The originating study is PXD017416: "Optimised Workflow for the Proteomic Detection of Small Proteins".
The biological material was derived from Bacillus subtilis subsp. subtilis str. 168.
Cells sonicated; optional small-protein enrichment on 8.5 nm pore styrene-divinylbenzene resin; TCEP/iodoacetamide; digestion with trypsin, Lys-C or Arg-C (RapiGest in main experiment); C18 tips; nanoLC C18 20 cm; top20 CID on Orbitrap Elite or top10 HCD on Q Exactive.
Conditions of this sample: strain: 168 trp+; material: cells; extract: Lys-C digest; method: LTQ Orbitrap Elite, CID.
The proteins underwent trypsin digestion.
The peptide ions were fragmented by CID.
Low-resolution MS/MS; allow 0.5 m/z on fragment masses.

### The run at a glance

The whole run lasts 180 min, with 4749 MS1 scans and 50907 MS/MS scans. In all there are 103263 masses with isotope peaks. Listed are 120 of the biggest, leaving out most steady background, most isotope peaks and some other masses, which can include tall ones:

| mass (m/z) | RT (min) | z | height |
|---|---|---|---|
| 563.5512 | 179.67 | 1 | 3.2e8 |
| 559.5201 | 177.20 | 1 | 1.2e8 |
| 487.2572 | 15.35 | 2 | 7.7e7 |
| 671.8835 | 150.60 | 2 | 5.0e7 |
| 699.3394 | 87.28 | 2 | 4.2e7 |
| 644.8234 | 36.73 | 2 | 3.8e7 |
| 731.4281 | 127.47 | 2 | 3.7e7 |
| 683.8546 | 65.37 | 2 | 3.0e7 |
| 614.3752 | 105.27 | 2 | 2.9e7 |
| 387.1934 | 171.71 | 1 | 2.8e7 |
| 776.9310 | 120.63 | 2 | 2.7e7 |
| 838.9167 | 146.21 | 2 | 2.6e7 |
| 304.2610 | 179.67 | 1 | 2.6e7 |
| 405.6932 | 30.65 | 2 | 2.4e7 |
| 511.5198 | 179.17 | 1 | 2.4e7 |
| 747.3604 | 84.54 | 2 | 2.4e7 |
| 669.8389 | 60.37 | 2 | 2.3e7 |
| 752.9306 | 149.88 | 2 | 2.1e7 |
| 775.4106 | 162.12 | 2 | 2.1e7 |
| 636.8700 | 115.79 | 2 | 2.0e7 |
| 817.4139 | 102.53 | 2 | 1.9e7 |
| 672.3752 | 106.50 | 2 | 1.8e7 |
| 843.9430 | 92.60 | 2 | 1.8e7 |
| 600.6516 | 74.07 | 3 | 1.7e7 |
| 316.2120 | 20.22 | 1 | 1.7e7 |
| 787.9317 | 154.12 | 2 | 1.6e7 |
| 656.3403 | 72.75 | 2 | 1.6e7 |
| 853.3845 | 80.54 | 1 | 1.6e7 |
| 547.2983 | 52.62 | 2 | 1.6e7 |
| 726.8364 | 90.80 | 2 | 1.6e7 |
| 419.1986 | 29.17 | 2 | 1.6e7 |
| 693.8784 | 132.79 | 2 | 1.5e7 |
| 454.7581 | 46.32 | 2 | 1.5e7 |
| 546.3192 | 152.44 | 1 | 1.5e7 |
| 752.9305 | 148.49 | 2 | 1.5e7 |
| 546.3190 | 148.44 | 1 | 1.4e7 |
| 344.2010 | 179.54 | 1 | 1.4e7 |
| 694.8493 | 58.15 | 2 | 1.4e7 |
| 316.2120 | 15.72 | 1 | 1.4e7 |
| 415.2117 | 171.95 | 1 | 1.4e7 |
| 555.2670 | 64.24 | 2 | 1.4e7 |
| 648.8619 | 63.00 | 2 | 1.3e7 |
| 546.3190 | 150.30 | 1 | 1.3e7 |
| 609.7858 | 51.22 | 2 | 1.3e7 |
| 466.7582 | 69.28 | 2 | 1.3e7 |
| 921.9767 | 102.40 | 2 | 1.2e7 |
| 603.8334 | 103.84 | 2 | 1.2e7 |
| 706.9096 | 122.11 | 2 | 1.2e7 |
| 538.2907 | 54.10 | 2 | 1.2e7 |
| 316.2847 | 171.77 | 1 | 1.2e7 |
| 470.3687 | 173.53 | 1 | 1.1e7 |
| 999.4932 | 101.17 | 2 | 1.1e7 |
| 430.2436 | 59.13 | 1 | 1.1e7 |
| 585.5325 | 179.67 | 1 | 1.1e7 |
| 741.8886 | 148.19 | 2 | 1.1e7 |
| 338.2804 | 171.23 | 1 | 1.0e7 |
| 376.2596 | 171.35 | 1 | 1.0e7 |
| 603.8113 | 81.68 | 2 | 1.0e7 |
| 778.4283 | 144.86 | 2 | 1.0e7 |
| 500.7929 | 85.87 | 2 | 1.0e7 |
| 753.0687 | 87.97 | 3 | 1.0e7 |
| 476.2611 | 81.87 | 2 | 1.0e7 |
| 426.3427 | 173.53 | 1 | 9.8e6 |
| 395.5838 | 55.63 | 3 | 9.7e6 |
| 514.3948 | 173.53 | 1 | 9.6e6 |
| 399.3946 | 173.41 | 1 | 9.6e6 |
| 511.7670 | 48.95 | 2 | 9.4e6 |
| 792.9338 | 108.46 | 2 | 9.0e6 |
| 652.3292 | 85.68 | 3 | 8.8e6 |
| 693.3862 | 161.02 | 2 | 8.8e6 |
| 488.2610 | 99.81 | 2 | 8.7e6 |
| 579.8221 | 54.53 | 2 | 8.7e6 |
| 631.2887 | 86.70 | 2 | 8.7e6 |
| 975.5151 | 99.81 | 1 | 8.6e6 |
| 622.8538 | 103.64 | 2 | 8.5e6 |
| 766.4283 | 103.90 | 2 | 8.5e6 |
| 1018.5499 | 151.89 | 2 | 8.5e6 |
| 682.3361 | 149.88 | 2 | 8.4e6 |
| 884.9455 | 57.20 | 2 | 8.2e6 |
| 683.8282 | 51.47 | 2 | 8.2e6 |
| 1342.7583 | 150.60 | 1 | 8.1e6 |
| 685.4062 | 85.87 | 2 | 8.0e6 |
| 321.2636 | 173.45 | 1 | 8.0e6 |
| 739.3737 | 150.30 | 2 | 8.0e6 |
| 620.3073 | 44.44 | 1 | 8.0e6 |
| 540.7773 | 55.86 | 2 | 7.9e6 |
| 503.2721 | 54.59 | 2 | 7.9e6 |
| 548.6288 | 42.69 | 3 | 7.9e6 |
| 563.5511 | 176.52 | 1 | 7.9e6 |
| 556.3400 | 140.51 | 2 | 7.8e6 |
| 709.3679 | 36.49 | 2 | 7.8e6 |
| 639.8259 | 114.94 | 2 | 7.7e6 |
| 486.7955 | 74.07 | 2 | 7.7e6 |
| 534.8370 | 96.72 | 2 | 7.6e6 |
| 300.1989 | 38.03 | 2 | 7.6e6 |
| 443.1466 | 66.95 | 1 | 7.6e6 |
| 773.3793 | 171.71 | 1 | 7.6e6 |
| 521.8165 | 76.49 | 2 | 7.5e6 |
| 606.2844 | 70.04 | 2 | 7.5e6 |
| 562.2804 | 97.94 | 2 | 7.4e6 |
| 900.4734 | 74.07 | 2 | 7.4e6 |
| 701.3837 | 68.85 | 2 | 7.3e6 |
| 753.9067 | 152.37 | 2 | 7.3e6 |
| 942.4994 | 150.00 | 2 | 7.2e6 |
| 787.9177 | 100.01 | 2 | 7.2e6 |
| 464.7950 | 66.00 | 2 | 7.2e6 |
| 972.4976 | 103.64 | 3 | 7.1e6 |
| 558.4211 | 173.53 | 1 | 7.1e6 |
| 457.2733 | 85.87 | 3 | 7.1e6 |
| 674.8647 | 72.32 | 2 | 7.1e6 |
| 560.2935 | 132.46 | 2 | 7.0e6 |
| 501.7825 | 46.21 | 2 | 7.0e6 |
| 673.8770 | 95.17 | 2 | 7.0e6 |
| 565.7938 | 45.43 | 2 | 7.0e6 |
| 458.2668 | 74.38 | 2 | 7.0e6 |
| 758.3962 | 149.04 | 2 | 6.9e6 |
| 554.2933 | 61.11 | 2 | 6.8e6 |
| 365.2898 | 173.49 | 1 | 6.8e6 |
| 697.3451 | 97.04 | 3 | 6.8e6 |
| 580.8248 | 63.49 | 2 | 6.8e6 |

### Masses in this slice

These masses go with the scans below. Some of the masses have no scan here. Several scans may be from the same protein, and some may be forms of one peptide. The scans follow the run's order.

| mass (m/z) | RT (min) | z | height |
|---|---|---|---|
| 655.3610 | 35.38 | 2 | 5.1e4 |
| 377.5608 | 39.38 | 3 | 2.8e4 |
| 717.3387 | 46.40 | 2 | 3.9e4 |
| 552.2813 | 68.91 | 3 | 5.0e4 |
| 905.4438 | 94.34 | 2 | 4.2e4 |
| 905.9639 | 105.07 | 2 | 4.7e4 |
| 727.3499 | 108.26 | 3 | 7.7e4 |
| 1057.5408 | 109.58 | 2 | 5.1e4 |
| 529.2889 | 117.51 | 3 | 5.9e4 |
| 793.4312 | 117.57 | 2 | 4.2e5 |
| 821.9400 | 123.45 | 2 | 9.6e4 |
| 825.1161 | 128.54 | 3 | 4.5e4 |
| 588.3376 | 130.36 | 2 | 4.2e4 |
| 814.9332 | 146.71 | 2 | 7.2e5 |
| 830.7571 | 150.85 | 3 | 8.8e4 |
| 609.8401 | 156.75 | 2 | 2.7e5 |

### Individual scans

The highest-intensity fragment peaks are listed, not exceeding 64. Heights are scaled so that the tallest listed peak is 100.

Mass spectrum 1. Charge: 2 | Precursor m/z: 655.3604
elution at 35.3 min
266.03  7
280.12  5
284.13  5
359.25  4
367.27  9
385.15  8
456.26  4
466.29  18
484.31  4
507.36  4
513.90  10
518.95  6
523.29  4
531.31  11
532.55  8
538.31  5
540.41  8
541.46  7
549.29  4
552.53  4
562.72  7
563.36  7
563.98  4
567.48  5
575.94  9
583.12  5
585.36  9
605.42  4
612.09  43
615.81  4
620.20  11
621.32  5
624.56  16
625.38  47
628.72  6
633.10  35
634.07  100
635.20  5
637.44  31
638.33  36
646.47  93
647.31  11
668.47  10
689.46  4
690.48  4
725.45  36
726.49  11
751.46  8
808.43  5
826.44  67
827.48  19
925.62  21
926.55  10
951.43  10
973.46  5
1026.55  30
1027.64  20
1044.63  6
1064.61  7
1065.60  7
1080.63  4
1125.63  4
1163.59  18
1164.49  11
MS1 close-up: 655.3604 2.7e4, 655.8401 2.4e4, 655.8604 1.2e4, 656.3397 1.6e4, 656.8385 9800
Peak labels: 284.13 (b3) | 359.25 (y3) | 367.27 (b4-H2O) | 385.15 (b4) | 466.29 (b5-H2O) | 484.31 (b5) | 513.90 (y10^2) | 531.31 (y5) | 563.36 (y11^2) | 585.36 (b6) | 612.09 (y12^2) | 646.47 (p-H2O^2) | 668.47 (y6) | 725.45 (y7) | 726.49 (y7 iso1) | 751.46 (a8) | 826.44 (y8) | 827.48 (y8 iso1) | 925.62 (y9) | 926.55 (y9 iso1) | 951.43 (b10) | 1026.55 (y10) | 1027.64 (y10 iso1) | 1064.61 (b11) | 1125.63 (y11) | 1163.59 (b12) | 1164.49 (b12 iso1)
Interpretation: SPVTVTGHGDIVK, 0.99
Source protein: Oxaloacetate tautomerase YisK (yisK, O06724)

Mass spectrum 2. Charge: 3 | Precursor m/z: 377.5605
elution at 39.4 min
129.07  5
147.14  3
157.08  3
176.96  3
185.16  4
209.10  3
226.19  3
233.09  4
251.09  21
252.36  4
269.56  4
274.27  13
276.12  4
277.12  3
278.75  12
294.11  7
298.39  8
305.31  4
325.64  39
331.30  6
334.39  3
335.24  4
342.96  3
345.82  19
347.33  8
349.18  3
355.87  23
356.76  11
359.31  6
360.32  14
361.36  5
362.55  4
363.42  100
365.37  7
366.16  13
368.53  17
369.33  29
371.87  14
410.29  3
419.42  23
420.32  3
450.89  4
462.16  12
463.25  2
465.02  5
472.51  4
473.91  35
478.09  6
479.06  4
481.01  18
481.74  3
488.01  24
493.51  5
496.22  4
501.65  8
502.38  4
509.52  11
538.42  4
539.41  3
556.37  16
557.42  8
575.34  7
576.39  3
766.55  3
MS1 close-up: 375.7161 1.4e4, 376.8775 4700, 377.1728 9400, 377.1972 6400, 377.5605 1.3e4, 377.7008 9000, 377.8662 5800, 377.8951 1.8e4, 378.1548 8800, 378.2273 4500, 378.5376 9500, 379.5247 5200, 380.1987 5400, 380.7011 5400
Peak labels: 147.14 (y1) | 157.08 (b1) | 276.12 (b2-H2O) | 278.75 (y5^2) | 294.11 (b2) | 325.64 (y9^3) | 331.30 (y3) | 335.24 (y6^2) | 347.33 (b3-H2O) | 371.87 (p-H2O^3) | 419.42 (y8^2) | 462.16 (b4) | 463.25 (b4 iso1) | 488.01 (y9^2) | 556.37 (y5) | 575.34 (b5) | 576.39 (b5 iso1) | 766.55 (y7)
Interpretation: (carb)-LHAPIPKPSK, 0.85
Source protein: Oxaloacetate tautomerase YisK (yisK, O06724)

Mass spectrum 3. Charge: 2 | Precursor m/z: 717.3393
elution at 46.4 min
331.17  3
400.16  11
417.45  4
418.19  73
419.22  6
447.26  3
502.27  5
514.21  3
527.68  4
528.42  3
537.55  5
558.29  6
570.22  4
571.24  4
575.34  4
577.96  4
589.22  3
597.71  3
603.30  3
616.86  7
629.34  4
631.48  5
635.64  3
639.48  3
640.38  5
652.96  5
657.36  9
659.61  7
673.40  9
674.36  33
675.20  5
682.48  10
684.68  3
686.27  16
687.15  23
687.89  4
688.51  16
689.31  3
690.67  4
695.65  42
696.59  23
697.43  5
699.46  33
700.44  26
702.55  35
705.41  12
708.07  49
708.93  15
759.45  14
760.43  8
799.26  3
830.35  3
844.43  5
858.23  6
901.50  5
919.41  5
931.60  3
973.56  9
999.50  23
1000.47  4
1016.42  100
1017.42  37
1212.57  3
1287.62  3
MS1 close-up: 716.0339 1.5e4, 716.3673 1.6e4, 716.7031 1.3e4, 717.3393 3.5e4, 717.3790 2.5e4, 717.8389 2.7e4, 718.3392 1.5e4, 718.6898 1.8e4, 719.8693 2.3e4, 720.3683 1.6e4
Peak labels: -
Interpretation: unknown

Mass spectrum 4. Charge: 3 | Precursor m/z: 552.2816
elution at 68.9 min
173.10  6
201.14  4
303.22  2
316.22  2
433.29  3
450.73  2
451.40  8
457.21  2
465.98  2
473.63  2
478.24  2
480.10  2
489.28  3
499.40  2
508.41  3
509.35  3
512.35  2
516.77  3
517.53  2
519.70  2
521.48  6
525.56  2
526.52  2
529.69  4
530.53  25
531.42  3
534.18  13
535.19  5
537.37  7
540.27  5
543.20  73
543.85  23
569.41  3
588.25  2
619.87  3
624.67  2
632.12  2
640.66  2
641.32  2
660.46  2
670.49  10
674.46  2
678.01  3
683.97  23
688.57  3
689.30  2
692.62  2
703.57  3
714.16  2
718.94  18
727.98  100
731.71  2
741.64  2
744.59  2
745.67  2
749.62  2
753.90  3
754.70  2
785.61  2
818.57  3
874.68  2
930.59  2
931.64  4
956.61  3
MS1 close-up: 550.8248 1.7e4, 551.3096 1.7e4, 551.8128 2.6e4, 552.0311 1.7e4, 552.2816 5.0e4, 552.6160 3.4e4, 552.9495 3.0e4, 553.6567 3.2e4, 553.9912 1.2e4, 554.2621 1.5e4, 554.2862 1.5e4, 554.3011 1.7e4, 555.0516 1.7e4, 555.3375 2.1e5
Peak labels: 173.10 (a2) | 201.14 (b2) | 489.28 (y9^2) | 530.53 (b10^2) | 569.41 (y10^2) | 619.87 (y11^2) | 670.49 (y12^2) | 718.94 (y13-H2O^2) | 727.98 (y13^2)
Interpretation: SLDTTC(cam)PMGPVLVHK, 0.99
Source protein: Oxaloacetate tautomerase YisK (yisK, O06724)

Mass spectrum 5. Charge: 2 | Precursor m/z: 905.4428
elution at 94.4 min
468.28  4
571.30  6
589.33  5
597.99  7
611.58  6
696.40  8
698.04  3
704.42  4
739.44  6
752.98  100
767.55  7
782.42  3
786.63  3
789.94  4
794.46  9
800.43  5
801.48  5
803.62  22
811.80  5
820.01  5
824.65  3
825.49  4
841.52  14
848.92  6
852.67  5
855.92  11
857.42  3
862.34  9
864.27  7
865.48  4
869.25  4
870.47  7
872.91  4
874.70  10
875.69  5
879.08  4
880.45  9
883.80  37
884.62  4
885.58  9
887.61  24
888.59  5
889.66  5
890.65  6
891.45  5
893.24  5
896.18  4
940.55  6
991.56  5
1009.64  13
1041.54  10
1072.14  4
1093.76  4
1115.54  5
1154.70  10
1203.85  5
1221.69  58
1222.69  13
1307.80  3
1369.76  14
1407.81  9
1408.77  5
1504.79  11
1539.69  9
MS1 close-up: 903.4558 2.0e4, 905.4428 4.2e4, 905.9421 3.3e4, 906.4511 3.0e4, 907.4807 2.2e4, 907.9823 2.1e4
Peak labels: 571.30 (b5-H2O) | 589.33 (b5) | 696.40 (y5) | 704.42 (y11^2) | 752.98 (y12^2) | 767.55 (y6) | 794.46 (y13-H2O^2) | 803.62 (y13^2) | 880.45 (y7) | 991.56 (y8-H2O) | 1009.64 (y8) | 1221.69 (y10) | 1222.69 (y10 iso1) | 1407.81 (y11) | 1408.77 (y11 iso1) | 1504.79 (y12)
Interpretation: GFTPWPDELAETYRK, 0.99
Source protein: 2,3-dihydroxybenzoate-AMP ligase (dhbE, P40871)

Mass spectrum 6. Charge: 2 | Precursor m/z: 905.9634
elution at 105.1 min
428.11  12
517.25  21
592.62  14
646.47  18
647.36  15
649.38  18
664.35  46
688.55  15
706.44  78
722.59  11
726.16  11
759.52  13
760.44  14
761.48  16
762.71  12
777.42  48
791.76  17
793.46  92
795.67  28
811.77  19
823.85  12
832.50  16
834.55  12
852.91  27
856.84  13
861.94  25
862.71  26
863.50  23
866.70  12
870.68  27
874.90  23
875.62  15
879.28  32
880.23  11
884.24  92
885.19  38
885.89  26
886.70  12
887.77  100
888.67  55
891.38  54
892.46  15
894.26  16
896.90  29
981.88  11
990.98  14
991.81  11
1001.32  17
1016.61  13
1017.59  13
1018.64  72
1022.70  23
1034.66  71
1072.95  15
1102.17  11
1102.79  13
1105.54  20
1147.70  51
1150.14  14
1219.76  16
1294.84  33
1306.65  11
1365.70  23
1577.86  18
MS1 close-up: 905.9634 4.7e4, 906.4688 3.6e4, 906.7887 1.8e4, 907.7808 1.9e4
Peak labels: -
Interpretation: no confident match

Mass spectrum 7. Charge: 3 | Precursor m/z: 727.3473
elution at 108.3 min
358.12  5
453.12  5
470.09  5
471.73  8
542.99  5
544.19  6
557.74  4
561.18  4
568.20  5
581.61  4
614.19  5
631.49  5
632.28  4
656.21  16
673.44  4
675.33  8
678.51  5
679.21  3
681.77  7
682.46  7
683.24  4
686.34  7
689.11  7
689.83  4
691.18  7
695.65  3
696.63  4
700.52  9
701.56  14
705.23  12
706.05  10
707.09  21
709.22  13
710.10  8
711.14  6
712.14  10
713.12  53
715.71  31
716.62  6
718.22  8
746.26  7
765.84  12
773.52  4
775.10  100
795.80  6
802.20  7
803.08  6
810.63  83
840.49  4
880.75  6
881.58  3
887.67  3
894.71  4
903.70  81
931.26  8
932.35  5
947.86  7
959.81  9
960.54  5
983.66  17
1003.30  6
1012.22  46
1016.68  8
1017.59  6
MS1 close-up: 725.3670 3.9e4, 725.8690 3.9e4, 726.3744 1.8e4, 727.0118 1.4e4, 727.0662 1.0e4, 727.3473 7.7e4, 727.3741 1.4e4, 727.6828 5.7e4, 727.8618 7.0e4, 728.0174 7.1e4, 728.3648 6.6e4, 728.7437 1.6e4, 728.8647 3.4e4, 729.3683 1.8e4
Peak labels: 471.73 (y8^2) | 561.18 (b4) | 614.19 (b5-H2O) | 656.21 (y17^3) | 689.11 (b6) | 765.84 (y14-H2O^2) | 775.10 (y14^2) | 810.63 (y15^2) | 903.70 (y16^2) | 983.66 (y17^2) | 1012.22 (y18^2)
Interpretation: (carb)-NGC(cam)WAGETFGDLLRDRAAK, 0.80
Source protein: 2,3-dihydroxybenzoate-AMP ligase (dhbE, P40871), if the peptide is right

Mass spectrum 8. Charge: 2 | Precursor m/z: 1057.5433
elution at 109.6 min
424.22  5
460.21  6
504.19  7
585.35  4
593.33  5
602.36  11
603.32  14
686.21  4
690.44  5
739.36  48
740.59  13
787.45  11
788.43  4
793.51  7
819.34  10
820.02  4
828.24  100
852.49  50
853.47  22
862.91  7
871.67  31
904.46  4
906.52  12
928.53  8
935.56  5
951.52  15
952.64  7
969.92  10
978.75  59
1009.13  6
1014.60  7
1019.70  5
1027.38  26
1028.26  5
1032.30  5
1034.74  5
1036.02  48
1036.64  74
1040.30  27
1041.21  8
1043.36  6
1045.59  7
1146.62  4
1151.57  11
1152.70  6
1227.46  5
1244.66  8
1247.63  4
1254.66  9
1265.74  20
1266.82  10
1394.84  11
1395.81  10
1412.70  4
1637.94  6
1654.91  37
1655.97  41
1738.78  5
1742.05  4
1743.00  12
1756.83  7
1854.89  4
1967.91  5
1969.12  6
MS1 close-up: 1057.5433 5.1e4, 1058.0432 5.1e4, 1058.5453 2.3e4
Peak labels: 460.21 (b4) | 585.35 (y5-NH3) | 602.36 (y5) | 739.36 (y6) | 828.24 (y14^2) | 852.49 (y7) | 853.47 (y7 iso1) | 871.67 (y15^2) | 935.56 (a8) | 951.52 (y8) | 952.64 (y8 iso1) | 978.75 (y17^2) | 1034.74 (y9-H2O) | 1045.59 (b9-NH3) | 1146.62 (b10-NH3) | 1151.57 (y10) | 1152.70 (y10 iso1) | 1244.66 (b11-H2O) | 1247.63 (y11-H2O) | 1265.74 (y11) | 1266.82 (y11 iso1) | 1394.84 (y12) | 1395.81 (y12 iso1) | 1637.94 (y14-NH3) | 1654.91 (y14) | 1655.97 (y14 iso1) | 1738.78 (b15-NH3) | 1742.05 (y15) | 1854.89 (b16) | 1967.91 (b17)
Interpretation: (carb)-DTLSPYENVTVIHQDVLK, 0.65
Source protein: Ribosomal RNA small subunit methyltransferase A (rsmA, P37468), if the peptide is right

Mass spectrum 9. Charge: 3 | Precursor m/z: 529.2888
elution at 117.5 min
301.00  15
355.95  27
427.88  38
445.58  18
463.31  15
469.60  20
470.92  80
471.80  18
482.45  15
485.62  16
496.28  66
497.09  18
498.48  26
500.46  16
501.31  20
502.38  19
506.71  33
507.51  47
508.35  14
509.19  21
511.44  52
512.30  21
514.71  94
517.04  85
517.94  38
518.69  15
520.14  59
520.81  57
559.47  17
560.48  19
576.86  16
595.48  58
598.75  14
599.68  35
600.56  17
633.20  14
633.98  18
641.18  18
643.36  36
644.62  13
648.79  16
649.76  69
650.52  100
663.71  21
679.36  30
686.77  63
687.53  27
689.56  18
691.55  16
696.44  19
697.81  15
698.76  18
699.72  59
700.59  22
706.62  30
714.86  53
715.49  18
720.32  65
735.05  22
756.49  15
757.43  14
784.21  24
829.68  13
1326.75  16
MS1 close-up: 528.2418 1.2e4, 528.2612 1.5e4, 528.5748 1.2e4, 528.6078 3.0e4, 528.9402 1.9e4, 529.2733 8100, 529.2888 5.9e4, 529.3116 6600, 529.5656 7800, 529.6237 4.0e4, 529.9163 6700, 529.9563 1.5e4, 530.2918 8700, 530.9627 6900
Peak labels: 482.45 (b5) | 496.28 (y8^2) | 595.48 (b6) | 663.71 (b12^2) | 696.44 (b7) | 715.49 (y12^2) | 720.32 (b13^2) | 735.05 (y13-H2O^2) | 1326.75 (b12)
Interpretation: VGDPLITC(cam)DLELIK, 0.90
Source protein: Phosphotransferase enzyme IIA component PtsA (ptsA, P50829)

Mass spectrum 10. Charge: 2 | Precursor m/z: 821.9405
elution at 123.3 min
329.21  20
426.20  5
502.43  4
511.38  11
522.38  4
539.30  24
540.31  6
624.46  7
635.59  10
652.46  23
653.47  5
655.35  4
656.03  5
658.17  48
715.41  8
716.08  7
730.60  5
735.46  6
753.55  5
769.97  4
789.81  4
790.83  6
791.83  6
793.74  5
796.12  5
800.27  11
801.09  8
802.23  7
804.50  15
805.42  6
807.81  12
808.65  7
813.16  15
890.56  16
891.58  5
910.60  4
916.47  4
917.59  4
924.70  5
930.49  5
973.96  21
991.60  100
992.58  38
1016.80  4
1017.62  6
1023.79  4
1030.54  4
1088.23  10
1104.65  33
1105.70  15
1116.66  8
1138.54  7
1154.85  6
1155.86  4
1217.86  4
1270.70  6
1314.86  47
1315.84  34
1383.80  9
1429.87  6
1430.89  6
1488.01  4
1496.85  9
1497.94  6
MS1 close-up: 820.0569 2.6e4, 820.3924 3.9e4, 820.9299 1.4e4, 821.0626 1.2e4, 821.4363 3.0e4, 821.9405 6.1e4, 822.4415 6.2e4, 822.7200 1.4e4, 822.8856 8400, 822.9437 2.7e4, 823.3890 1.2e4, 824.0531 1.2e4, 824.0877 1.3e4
Compared with scan 9, this peptide measures about 57.02 Da heavier. Shared peaks include that scan's y12^2. Shifted by that mass: that scan's b5 to 539.30, b6 to 652.46, b7 to 753.55, b12 to 1383.80.
Peak labels: 329.21 (b3) | 426.20 (b4) | 502.43 (y4) | 511.38 (a5) | 522.38 (b5-NH3) | 539.30 (b5) | 540.31 (b5 iso1) | 624.46 (a6) | 652.46 (b6) | 653.47 (b6 iso1) | 658.17 (y11^2) | 715.41 (y12^2) | 730.60 (y6) | 735.46 (b7-H2O) | 753.55 (b7) | 813.16 (p-H2O^2) | 890.56 (y7) | 891.58 (y7 iso1) | 991.60 (y8) | 992.58 (y8 iso1) | 1104.65 (y9) | 1105.70 (y9 iso1) | 1217.86 (y10) | 1270.70 (b11) | 1314.86 (y11) | 1315.84 (y11 iso1) | 1383.80 (b12) | 1429.87 (y12) | 1430.89 (y12 iso1) | 1496.85 (b13) | 1497.94 (b13 iso1)
Interpretation: (cam)-VGDPLITC(cam)DLELIK, 0.75
Source protein: Phosphotransferase enzyme IIA component PtsA (ptsA, P50829), if the peptide is right

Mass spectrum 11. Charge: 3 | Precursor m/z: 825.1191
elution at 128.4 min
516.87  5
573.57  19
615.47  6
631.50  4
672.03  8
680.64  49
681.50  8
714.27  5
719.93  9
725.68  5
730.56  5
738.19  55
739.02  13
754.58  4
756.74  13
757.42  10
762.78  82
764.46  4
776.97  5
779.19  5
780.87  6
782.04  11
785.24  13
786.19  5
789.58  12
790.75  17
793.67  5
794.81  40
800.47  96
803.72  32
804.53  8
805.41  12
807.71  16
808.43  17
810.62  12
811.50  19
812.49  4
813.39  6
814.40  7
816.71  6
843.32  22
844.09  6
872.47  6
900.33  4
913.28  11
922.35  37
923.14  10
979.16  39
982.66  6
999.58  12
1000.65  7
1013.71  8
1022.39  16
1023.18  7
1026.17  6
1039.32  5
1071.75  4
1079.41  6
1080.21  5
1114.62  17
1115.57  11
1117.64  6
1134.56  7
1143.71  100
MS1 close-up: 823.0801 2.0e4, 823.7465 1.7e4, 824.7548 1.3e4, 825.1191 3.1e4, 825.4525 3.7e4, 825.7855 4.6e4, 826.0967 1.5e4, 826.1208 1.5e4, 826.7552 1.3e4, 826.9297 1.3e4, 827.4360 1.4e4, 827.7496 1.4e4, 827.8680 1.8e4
Peak labels: 573.57 (b10^2) | 631.50 (y6) | 680.64 (b12^2) | 719.93 (b20^3) | 738.19 (b13^2) | 762.78 (b21^3) | 789.58 (y8) | 800.47 (b22^3) | 843.32 (b15^2) | 922.35 (b17^2) | 999.58 (y10) | 1000.65 (y10 iso1) | 1022.39 (b19^2) | 1114.62 (y11) | 1115.57 (y11 iso1)
Interpretation: FLRSGDKIDITIDPIGTLSNQIG, 0.90
Source protein: Oxaloacetate tautomerase YisK (yisK, O06724)

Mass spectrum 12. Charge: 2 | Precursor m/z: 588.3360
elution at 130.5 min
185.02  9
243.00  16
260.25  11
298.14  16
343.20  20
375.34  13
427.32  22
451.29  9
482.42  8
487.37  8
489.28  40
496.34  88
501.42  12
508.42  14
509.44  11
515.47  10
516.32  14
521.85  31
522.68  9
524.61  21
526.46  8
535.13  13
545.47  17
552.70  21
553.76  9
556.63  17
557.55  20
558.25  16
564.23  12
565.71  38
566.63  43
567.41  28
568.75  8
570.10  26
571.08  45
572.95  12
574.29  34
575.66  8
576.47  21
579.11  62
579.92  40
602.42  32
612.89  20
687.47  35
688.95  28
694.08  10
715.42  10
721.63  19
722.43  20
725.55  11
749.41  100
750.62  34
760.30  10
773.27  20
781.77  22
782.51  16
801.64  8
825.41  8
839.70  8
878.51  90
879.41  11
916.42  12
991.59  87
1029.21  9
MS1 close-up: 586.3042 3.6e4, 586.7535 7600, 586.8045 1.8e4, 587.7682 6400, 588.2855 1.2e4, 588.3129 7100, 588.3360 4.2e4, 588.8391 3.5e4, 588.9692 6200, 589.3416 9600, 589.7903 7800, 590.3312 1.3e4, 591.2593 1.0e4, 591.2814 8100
Peak labels: 185.02 (b2) | 260.25 (y2) | 298.14 (b3) | 375.34 (y3 or y6^2) | 427.32 (b4) | 489.28 (y4) | 496.34 (y8^2) | 574.29 (b5) | 579.11 (p-H2O^2) | 602.42 (y5) | 687.47 (b6) | 749.41 (y6) | 801.64 (b7) | 878.51 (y7) | 879.41 (y7 iso1) | 916.42 (b8) | 991.59 (y8)
Interpretation: ALLEFLNDLK, 0.99
Source protein: Pantothenate kinase (coaA, P54556)

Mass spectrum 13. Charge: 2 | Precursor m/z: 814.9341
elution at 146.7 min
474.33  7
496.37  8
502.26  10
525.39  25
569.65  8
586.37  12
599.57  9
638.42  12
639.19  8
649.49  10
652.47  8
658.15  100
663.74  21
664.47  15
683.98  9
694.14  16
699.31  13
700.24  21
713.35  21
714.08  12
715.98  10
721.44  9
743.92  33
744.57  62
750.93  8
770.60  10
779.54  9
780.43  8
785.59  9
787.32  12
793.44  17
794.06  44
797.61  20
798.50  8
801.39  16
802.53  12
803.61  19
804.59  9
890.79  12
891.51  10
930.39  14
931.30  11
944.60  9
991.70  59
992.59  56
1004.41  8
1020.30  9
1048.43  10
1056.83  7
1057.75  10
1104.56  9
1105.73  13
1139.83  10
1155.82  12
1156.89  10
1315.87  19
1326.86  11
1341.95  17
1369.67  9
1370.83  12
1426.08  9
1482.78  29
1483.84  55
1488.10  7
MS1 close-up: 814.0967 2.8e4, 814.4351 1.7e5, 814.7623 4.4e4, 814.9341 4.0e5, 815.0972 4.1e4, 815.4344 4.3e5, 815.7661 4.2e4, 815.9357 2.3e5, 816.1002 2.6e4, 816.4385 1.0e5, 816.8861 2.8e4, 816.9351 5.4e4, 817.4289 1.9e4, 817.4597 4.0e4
Against scan 9, this peptide measures about 43.01 Da heavier. Shared peaks include scan 9's y8^2. Moved by the same mass: scan 9's b5 to 525.39, b6 to 638.42, b12 to 1369.67.
Peak labels: 496.37 (y8^2) | 502.26 (y4) | 525.39 (b5) | 638.42 (b6) | 658.15 (y11^2) | 721.44 (b7-H2O) | 743.92 (y13^2) | 890.79 (y7) | 991.70 (y8) | 1104.56 (y9) | 1369.67 (b12) | 1482.78 (b13)
Interpretation: (carb)-VGDPLITC(cam)DLELIK, 0.85
Source protein: Phosphotransferase enzyme IIA component PtsA (ptsA, P50829)

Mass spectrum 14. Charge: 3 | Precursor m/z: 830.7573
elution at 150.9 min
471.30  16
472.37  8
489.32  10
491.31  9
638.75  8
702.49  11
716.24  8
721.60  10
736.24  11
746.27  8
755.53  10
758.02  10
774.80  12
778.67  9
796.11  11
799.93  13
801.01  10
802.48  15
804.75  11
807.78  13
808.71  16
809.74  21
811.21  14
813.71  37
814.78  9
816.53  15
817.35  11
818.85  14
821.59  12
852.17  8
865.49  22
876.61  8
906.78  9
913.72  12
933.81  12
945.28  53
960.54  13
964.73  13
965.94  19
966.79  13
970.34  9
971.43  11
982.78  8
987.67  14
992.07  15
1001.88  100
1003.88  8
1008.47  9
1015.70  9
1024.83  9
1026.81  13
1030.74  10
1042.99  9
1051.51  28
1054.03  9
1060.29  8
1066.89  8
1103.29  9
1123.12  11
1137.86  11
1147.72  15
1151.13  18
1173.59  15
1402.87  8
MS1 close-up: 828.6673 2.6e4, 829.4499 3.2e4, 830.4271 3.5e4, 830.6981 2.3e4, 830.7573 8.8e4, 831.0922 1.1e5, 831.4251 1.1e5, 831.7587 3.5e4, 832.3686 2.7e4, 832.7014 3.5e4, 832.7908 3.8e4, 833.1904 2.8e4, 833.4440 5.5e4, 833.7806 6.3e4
Peak labels: 489.32 (b5) | 491.31 (y5) | 721.60 (y7) | 804.75 (b16-H2O^2) | 808.71 (y8) | 813.71 (b16^2) | 865.49 (y9) | 945.28 (y19^2) | 964.73 (y10) | 1001.88 (y20^2) | 1024.83 (b10) | 1051.51 (y21^2) | 1137.86 (b11-H2O)
Interpretation: (carb)-ASSTVIPIVIMNGEAVGSMVSAGEK, 0.35
Source protein: Phosphotransferase enzyme IIA component PtsA (ptsA, P50829), if the peptide is right

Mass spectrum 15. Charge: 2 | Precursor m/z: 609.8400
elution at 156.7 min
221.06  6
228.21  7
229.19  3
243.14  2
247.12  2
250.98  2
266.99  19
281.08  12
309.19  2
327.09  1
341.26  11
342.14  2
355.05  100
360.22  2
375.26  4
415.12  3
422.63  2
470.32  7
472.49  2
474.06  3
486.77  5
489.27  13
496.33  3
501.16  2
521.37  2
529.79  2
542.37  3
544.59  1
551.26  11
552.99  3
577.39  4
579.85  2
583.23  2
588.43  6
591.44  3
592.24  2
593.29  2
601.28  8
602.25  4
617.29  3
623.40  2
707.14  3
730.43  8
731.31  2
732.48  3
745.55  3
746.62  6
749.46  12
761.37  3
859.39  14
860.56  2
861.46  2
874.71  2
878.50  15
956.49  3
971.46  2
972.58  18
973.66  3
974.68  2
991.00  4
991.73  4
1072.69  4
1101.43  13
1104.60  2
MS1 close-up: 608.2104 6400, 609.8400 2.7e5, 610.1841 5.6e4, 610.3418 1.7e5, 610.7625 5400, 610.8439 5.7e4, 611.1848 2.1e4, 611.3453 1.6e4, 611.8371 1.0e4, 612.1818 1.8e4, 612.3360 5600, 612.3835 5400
Against scan 12, this peptide measures about 43.01 Da heavier. Shared peaks include that scan's y4, y6, y7 and y8^2. Moved by the same mass: that scan's b2 to 228.21, b3 to 341.26, b4 to 470.32, b5 to 617.29, b6 to 730.43.
Peak labels: 228.21 (b2) | 243.14 (y2-NH3) | 341.26 (b3) | 375.26 (y3) | 470.32 (b4) | 489.27 (y4) | 496.33 (y8^2) | 552.99 (y9^2) | 617.29 (b5) | 730.43 (b6) | 731.31 (b6 iso1) | 732.48 (y6-NH3) | 749.46 (y6) | 861.46 (y7-NH3) | 878.50 (y7) | 1072.69 (b9)
Interpretation: (carb)-ALLEFLNDLK, 0.90
Source protein: Pantothenate kinase (coaA, P54556)

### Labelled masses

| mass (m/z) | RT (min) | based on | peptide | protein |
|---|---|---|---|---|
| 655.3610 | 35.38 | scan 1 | SPVTVTGHGDIVK | yisK |
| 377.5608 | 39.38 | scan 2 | (carb)-LHAPIPKPSK | yisK |
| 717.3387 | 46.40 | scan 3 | unknown | - |
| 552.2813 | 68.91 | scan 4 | SLDTTC(cam)PMGPVLVHK | yisK |
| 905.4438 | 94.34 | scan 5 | GFTPWPDELAETYRK | dhbE |
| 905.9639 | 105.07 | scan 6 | unknown | - |
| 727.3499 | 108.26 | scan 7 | (carb)-NGC(cam)WAGETFGDLLRDRAAK (uncertain) | dhbE, if the peptide is right |
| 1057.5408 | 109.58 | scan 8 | (carb)-DTLSPYENVTVIHQDVLK (uncertain) | rsmA, if the peptide is right |
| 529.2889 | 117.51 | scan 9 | VGDPLITC(cam)DLELIK | ptsA |
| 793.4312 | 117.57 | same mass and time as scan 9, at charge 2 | VGDPLITC(cam)DLELIK | ptsA |
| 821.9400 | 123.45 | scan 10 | (cam)-VGDPLITC(cam)DLELIK (uncertain) | ptsA, if the peptide is right |
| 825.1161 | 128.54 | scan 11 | FLRSGDKIDITIDPIGTLSNQIG | yisK |
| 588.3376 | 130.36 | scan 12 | ALLEFLNDLK | coaA |
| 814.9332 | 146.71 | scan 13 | (carb)-VGDPLITC(cam)DLELIK | ptsA |
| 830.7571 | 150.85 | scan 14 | (carb)-ASSTVIPIVIMNGEAVGSMVSAGEK (only a guess) | ptsA, if the peptide is right |
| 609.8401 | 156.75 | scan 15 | (carb)-ALLEFLNDLK | coaA |

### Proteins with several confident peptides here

- Scans 1, 2, 4 and 11: 4 peptides of Oxaloacetate tautomerase YisK (yisK, O06724). These scans cover residues 83-92, 124-136, 197-211 and 279-301 of its 301 residues.